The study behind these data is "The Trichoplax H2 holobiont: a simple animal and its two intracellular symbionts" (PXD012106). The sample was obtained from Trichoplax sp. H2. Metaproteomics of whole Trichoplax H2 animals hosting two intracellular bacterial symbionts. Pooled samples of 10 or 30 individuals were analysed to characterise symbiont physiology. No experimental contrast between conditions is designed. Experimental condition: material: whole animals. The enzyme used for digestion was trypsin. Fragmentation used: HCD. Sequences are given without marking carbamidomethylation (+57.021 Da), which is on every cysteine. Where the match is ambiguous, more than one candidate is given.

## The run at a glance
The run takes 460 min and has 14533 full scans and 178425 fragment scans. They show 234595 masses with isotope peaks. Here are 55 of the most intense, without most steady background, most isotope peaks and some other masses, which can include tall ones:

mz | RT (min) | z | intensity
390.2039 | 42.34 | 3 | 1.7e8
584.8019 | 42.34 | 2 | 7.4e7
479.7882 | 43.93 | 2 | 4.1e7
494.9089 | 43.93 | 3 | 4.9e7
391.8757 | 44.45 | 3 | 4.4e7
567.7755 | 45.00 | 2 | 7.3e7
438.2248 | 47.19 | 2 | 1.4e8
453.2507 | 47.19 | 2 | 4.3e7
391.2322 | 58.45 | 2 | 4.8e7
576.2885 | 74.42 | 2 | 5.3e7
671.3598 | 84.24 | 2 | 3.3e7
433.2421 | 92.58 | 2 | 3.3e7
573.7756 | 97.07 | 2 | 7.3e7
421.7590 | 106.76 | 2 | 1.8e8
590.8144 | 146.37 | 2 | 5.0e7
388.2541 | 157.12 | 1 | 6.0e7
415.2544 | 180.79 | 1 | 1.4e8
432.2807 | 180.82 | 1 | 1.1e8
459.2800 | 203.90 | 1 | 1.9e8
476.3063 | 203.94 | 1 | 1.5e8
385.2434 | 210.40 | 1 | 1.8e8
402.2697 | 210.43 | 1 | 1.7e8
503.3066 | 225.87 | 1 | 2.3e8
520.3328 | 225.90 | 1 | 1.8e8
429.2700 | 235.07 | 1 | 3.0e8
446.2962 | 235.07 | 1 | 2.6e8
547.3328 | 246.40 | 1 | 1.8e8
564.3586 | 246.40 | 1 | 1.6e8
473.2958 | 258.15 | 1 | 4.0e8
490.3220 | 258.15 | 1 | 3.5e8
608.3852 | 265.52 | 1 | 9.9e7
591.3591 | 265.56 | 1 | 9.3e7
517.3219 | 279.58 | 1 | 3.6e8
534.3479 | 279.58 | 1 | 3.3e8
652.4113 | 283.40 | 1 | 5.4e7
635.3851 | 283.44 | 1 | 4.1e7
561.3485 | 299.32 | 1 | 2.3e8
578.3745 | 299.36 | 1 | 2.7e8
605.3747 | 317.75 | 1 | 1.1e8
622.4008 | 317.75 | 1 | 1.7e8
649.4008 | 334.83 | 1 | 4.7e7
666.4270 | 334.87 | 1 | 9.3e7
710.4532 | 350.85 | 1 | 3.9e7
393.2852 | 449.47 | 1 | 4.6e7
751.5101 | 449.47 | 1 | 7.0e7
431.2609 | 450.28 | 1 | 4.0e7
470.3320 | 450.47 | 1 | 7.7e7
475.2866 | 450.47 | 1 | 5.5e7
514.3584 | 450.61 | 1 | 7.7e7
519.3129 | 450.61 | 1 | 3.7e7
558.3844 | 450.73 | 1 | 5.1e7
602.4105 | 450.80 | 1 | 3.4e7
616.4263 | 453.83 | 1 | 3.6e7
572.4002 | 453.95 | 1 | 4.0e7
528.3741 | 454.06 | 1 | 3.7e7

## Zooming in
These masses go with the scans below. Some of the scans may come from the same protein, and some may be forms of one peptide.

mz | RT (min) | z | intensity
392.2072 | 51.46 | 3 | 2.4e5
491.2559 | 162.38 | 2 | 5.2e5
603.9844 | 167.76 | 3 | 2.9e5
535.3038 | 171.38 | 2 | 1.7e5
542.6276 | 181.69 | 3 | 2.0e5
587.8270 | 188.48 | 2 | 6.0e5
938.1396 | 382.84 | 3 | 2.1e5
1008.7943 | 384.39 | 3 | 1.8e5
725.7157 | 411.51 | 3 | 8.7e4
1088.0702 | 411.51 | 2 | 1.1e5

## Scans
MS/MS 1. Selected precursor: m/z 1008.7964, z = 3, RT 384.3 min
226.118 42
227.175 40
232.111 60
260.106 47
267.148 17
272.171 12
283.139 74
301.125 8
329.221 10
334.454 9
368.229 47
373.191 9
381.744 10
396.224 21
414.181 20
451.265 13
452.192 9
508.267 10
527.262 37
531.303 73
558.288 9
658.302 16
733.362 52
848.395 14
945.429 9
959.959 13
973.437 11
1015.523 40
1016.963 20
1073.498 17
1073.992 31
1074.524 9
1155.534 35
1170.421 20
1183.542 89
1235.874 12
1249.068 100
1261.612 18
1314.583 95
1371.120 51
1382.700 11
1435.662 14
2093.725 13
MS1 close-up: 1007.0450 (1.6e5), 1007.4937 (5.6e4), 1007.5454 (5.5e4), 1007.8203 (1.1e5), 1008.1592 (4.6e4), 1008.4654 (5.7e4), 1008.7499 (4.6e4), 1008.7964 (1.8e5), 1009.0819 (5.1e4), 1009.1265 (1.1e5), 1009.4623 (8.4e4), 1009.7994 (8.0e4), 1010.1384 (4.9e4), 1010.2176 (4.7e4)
Marked peaks: 531.303: y4, 733.362: y6, 848.395: y7, 1016.963: y17++, 1073.498: y18++, 1183.542: y20++, 1249.068: y21++, 1314.583: y22++, 1371.120: y23++, 283.139: b3, 396.224: b4, 527.262: b5, 658.302: b6, 1261.612: b11, 368.229: a4, 226.118: int(PQ), 373.191: int(QIM), 1073.992: y18++ iso1
Suggested sequence: GPQIMMGYLNRPEETANCLDSDGWLR with an M+1 precursor - 0.90
From: Luciferin 4-monooxygenase (TRIADDRAFT_29779, B3S5F9, Trichoplax adhaerens)

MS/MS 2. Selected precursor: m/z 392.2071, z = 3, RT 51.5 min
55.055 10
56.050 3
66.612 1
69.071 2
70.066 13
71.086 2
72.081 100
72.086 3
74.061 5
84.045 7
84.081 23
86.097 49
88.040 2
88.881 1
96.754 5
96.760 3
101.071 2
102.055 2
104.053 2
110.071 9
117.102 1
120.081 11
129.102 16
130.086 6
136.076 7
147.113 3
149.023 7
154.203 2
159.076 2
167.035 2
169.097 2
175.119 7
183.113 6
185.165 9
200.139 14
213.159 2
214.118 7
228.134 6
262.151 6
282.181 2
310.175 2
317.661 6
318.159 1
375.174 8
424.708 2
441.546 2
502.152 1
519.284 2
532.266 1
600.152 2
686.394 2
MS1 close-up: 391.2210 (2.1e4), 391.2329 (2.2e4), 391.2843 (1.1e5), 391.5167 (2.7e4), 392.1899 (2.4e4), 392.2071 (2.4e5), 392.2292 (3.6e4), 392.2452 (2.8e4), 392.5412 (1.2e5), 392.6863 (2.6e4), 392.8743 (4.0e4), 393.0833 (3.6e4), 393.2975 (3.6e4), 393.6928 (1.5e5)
Marked peaks: 175.119: y1, 262.151: y2, 519.284: y4, 317.661: y5++, 375.174: y6++, 424.708: y7++, 214.118: b2, 310.175: b3-NH3, 185.165: int(LV-CO), 200.139: int(NL-CO), 213.159: int(LV), 228.134: int(NL), 72.081: imm(V), 84.045: imm(E-H2O), 84.081: imm(K-NH3), 86.097: imm(L/I), 88.040: imm(D), 102.055: imm(E)
Suggested sequence: VNLVDDKESR - 0.99
From: Uncharacterized protein (TRIADDRAFT_58302, B3S1I5, Trichoplax adhaerens)

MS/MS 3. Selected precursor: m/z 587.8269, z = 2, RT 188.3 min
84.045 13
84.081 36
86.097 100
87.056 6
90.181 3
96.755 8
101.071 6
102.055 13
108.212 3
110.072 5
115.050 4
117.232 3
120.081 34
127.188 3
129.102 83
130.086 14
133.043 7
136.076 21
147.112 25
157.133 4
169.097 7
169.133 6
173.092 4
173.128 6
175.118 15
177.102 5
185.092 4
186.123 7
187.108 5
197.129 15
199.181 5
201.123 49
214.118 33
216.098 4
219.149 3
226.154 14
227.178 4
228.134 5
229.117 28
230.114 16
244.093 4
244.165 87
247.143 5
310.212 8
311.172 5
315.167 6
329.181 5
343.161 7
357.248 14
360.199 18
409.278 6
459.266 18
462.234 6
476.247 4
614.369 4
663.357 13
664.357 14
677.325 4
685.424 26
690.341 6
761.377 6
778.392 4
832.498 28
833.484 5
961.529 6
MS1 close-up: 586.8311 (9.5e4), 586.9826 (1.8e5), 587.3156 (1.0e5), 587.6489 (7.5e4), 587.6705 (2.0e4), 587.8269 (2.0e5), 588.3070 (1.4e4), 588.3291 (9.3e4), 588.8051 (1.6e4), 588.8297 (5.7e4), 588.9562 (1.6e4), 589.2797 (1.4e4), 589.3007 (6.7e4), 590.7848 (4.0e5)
Marked peaks: 147.112: y1, 244.165: y2, 357.248: y3, 685.424: y6, 832.498: y7, 961.529: y8, 115.050: b2, 214.118: b3, 343.161: b4, 690.341: b7, 129.102: y1-H2O, 130.086: y1-NH3, 226.154: y2-H2O, 87.056: a2, 186.123: a3, 315.167: a4, 173.128: int(VT-CO), 201.123: int(VT), 219.149: int(FV-CO), 229.117: int(VE), 230.114: int(TQ), 247.143: int(FV), 311.172: int(VTQ-H2O), 329.181: int(VTQ), 476.247: int(FVTQ), 84.045: imm(E-H2O), 84.081: imm(K-NH3), 86.097: imm(L/I), 101.071: imm(Q), 102.055: imm(E), 120.081: imm(F)
Suggested sequence: GGVEFVTQIPK - 0.99
From: Luciferin 4-monooxygenase (TRIADDRAFT_29779, B3S5F9, Trichoplax adhaerens)

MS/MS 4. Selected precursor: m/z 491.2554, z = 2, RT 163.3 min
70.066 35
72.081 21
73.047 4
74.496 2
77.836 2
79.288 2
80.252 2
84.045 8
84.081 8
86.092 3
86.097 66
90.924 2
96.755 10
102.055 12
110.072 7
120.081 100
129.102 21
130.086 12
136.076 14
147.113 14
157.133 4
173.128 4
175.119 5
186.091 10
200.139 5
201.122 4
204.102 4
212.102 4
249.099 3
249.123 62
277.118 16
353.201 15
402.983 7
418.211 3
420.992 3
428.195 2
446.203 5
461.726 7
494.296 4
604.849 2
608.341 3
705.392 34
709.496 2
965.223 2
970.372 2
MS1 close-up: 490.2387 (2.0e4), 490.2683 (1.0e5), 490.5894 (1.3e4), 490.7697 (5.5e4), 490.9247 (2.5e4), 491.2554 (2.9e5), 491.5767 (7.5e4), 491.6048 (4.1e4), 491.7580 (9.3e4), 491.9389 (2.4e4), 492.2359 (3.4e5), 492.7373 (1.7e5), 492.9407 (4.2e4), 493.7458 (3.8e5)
Marked peaks: 147.113: y1, 494.296: y4, 608.341: y5, 705.392: y6, 353.201: y6++, 277.118: b2, 129.102: y1-H2O, 130.086: y1-NH3, 249.123: a2, 212.102: int(PN), 446.203: int(PNSF), 70.066: imm(P), 84.045: imm(E-H2O), 84.081: imm(K-NH3), 86.097: imm(L/I), 102.055: imm(E), 120.081: imm(F)
Suggested sequence: FEPNSFLK - 0.95
From: Luciferin 4-monooxygenase (TRIADDRAFT_29779, B3S5F9, Trichoplax adhaerens)

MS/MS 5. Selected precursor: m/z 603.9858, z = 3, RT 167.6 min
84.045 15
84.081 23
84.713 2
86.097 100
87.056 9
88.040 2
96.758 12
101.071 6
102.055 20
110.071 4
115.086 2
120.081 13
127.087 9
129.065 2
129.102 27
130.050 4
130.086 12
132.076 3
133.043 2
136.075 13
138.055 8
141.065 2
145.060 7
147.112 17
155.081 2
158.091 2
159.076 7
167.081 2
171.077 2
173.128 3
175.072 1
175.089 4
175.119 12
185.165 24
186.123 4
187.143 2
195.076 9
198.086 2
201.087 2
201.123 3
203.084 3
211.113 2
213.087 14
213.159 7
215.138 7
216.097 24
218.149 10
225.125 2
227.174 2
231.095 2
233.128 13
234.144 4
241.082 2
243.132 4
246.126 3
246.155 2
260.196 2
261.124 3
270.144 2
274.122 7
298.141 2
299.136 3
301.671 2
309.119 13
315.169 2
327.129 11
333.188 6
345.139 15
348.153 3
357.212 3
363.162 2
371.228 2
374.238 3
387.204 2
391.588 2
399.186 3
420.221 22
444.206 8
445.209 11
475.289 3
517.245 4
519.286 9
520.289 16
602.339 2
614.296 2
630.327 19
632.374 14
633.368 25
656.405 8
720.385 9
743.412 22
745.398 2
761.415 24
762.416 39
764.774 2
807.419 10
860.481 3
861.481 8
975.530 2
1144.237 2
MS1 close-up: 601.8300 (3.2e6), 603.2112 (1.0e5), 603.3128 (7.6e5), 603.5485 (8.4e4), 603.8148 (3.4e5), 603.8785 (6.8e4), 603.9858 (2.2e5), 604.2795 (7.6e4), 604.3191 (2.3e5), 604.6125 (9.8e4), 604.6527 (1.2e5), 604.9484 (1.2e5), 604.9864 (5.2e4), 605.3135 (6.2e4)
Marked peaks: 147.112: y1, 218.149: y2, 374.238: y4, 475.289: y5, 720.385: y8, 807.419: y9, 357.212: b3, 517.245: b4, 630.327: b5, 743.412: b6, 129.102: y1-H2O, 130.086: y1-NH3, 201.123: y2-NH3, 348.153: int(PYS), 387.204: int(ICI), 84.081: imm(K-NH3), 86.097: imm(L/I), 88.040: imm(D), 133.043: imm(C(cam)), 136.075: imm(Y)
Suggested sequence: KDICILPYSSGTTGVAK - 0.99
From: Luciferin 4-monooxygenase (TRIADDRAFT_29779, B3S5F9, Trichoplax adhaerens)

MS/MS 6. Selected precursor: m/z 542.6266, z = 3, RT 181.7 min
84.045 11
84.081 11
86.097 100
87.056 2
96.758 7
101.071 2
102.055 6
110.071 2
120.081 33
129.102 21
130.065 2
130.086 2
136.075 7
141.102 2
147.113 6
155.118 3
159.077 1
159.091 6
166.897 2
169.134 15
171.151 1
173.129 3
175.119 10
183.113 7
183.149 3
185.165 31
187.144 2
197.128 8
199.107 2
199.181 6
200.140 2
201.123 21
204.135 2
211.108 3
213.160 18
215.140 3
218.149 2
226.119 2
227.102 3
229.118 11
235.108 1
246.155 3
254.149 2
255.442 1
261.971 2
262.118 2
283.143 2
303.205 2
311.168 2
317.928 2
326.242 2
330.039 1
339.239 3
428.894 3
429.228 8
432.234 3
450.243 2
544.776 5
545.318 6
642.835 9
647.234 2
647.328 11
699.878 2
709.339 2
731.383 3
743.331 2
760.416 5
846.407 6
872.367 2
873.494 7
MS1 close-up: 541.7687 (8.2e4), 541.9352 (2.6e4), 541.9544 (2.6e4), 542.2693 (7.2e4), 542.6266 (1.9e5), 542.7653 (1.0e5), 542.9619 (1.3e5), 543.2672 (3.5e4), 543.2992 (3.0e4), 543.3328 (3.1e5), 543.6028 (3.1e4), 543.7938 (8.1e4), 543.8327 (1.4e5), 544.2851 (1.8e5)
Marked peaks: 175.119: y1, 246.155: y2, 432.234: y3, 545.318: y4, 731.383: y6, 846.407: y7, 544.776: y9++, 642.835: y11++, 428.894: y11+++, 229.118: b2, 211.108: b2-H2O, 102.055: a1, 201.123: a2, 311.168: int(PVN), 84.045: imm(E-H2O), 84.081: imm(K-NH3), 86.097: imm(L/I), 87.056: imm(N), 159.091: imm(W)
Suggested sequence: EVLPVNKDGELWAR - 0.99
From: Luciferin 4-monooxygenase (TRIADDRAFT_29779, B3S5F9, Trichoplax adhaerens)

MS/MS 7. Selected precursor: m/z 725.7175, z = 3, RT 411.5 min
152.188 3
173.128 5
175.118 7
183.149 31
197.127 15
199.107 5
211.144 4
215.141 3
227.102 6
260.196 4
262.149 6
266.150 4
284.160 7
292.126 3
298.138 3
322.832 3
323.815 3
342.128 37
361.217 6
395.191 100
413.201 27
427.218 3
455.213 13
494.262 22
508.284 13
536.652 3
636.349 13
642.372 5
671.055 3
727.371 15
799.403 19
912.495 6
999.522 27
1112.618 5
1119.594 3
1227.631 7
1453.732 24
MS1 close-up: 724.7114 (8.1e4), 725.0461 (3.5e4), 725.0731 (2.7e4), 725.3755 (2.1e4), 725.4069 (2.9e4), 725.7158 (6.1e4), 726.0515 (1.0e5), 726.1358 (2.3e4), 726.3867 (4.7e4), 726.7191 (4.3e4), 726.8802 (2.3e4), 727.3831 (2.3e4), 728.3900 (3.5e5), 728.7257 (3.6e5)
Marked peaks: 175.118: y1, 262.149: y2, 361.217: y3, 508.284: y4, 636.349: y5, 799.403: y6, 912.495: y7, 999.522: y8, 1112.618: y9, 1227.631: y10, 1453.732: y12, 727.371: y12++, 413.201: b4, 395.191: b4-H2O, 494.262: b5-H2O, 284.160: a3, 183.149: int(PI-CO), 197.127: int(VP), 199.107: int(PE-CO), 211.144: int(PI), 227.102: int(PE), 292.126: int(YQ), 342.128: int(PED), 455.213: int(IPED)
Suggested sequence: [Gln->pyro-Glu]-QSITVPIPEDISLYQFVSR - 0.99
From: Luciferin 4-monooxygenase (TRIADDRAFT_29779, B3S5F9, Trichoplax adhaerens)

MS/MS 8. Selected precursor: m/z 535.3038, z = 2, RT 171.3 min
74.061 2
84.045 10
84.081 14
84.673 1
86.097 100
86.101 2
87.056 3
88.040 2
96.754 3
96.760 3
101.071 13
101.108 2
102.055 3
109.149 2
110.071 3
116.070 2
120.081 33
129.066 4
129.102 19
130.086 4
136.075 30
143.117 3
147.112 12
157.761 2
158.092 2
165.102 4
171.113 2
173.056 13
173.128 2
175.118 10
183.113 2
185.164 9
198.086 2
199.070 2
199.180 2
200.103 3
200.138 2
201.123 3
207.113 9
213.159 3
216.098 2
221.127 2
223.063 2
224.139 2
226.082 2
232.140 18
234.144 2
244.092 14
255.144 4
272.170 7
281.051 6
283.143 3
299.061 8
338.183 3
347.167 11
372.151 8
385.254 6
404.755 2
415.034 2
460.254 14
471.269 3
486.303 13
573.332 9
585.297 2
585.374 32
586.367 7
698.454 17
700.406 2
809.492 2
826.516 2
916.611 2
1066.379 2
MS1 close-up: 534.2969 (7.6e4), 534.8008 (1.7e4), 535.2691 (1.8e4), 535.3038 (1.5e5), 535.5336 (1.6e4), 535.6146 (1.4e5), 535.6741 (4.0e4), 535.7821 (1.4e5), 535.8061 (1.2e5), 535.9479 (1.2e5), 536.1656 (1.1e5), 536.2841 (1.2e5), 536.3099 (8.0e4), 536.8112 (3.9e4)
Marked peaks: 175.118: y1, 272.170: y2, 385.254: y3, 486.303: y4, 585.374: y5, 698.454: y6, 826.516: y7, 173.056: b2, 244.092: b3, 372.151: b4, 158.092: y1-NH3, 255.144: y2-NH3, 809.492: y7-NH3, 404.755: y7-H2O++, 226.082: b3-H2O, 88.040: a1, 216.098: a3, 129.066: int(GA), 173.128: int(VT-CO), 183.113: int(VT-H2O), 185.164: int(IV-CO), 200.103: int(AQ), 201.123: int(VT), 213.159: int(IV), 74.061: imm(T), 84.045: imm(Q-NH3), 86.097: imm(L/I), 101.071: imm(Q)
Suggested sequence: DGAQIVTLPR - 0.99
From: Luciferin 4-monooxygenase (TRIADDRAFT_29779, B3S5F9, Trichoplax adhaerens)

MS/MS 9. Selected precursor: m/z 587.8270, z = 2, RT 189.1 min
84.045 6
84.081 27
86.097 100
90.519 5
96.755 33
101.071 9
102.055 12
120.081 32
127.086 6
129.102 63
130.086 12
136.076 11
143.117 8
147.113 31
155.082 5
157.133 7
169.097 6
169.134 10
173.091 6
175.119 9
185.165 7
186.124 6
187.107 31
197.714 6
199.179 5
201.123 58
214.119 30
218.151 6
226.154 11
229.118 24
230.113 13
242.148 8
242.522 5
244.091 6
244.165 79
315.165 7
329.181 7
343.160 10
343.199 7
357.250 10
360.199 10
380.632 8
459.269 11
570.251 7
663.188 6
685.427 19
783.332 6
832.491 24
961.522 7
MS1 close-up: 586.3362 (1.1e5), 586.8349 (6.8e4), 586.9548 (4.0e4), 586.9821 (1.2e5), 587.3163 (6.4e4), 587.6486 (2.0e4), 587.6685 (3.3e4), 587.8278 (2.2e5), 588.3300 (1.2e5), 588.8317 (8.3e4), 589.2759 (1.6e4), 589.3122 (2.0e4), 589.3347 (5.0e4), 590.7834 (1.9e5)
Same precursor as scan 3. Recurring here: that scan's b3, b4, y1, y2, y3, y6 and y7.
Marked peaks: 147.113: y1, 244.165: y2, 357.250: y3, 685.427: y6, 832.491: y7, 214.119: b3, 343.160: b4, 129.102: y1-H2O, 130.086: y1-NH3, 226.154: y2-H2O, 186.124: a3, 315.165: a4, 201.123: int(VT), 229.118: int(VE), 230.113: int(TQ), 242.148: int(QI), 329.181: int(VTQ), 343.199: int(TQI), 84.045: imm(E-H2O), 84.081: imm(K-NH3), 86.097: imm(L/I), 101.071: imm(Q), 102.055: imm(E), 120.081: imm(F)
Suggested sequence: GGVEFVTQIPK - 0.99
From: Luciferin 4-monooxygenase (TRIADDRAFT_29779, B3S5F9, Trichoplax adhaerens)

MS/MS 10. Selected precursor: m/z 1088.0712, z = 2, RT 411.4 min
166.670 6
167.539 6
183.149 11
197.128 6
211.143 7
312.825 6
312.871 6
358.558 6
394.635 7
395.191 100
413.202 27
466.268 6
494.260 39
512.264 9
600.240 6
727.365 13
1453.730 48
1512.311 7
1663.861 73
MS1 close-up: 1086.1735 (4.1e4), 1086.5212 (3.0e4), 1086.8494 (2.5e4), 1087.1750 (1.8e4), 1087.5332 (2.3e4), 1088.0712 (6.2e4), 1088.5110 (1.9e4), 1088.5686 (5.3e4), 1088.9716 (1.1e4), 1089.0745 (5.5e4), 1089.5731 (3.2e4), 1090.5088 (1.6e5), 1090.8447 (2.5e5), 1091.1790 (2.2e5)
Same neutral mass as scan 7, in a different charge state and at about the same time. The peaks in common include that scan's b4, y12 and y12++.
Marked peaks: 1453.730: y12, 727.365: y12++, 1663.861: y14, 413.202: b4, 512.264: b5, 395.191: b4-H2O, 494.260: b5-H2O, 183.149: int(PI-CO), 197.128: int(VP), 211.143: int(PI)
Suggested sequence: [Gln->pyro-Glu]-QSITVPIPEDISLYQFVSR - 0.60 or another sequence or form - 0.40
From: Luciferin 4-monooxygenase (TRIADDRAFT_29779, B3S5F9, Trichoplax adhaerens), if the peptide is right

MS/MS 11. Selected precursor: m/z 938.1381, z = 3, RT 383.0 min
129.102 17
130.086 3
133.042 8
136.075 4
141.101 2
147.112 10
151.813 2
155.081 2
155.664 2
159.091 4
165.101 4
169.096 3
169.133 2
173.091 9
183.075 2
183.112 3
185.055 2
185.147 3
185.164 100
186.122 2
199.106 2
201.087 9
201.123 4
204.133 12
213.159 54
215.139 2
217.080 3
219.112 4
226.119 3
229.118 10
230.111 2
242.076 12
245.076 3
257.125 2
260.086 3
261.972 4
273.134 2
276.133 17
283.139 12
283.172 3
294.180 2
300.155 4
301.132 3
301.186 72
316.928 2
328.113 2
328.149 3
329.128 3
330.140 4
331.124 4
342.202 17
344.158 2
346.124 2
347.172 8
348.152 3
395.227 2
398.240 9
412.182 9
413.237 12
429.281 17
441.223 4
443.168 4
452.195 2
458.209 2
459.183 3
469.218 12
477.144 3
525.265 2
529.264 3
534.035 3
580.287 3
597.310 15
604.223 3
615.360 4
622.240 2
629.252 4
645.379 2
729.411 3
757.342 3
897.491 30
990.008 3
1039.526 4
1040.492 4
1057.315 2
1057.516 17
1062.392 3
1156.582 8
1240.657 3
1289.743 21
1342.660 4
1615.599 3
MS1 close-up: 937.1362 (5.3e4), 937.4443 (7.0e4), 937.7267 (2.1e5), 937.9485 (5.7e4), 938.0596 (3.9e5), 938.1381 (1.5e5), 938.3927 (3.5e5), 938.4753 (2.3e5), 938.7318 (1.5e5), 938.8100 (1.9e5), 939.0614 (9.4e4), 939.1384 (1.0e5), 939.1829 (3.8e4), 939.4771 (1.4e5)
Marked peaks: 147.112: y1, 294.180: y2, 395.227: y3, 1289.743: y11, 645.379: y11++, 990.008: y17++, 1039.526: y18++, 260.086: b3, 331.124: b4, 459.183: b5, 622.240: b6, 129.102: y1-H2O, 130.086: y1-NH3, 185.055: b2-H2O, 242.076: b3-H2O, 133.042: imm(C(cam)), 136.075: imm(Y)
Suggested sequence: DSGAQYLVAEESCIPTINKLDITFK - 0.90
From: Luciferin 4-monooxygenase (TRIADDRAFT_29779, B3S5F9, Trichoplax adhaerens)

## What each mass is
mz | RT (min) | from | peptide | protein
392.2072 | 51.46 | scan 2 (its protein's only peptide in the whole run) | VNLVDDKESR | Uncharacterized protein (B3S1I5) (rests on one peptide)
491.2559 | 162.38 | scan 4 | FEPNSFLK | Luciferin 4-monooxygenase (B3S5F9)
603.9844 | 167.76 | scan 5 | KDICILPYSSGTTGVAK | Luciferin 4-monooxygenase (B3S5F9)
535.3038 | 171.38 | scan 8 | DGAQIVTLPR | Luciferin 4-monooxygenase (B3S5F9)
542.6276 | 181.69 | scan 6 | EVLPVNKDGELWAR | Luciferin 4-monooxygenase (B3S5F9)
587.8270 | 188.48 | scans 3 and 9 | GGVEFVTQIPK | Luciferin 4-monooxygenase (B3S5F9)
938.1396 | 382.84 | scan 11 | DSGAQYLVAEESCIPTINKLDITFK | Luciferin 4-monooxygenase (B3S5F9)
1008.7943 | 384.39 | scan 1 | GPQIMMGYLNRPEETANCLDSDGWLR with an M+1 precursor | Luciferin 4-monooxygenase (B3S5F9)
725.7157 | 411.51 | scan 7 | [Gln->pyro-Glu]-QSITVPIPEDISLYQFVSR | Luciferin 4-monooxygenase (B3S5F9)
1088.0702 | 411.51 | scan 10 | [Gln->pyro-Glu]-QSITVPIPEDISLYQFVSR (uncertain) | Luciferin 4-monooxygenase (B3S5F9), if the peptide is right

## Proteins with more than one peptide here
- Scans 1, 3, 4, 5, 6, 7, 8, 9 and 11: 8 peptides of Luciferin 4-monooxygenase (TRIADDRAFT_29779, B3S5F9, Trichoplax adhaerens). These scans cover residues 7-25, 114-138, 173-189, 242-259, 365-404 and 500-510 of its 531 residues. Scan 10 may belong here too.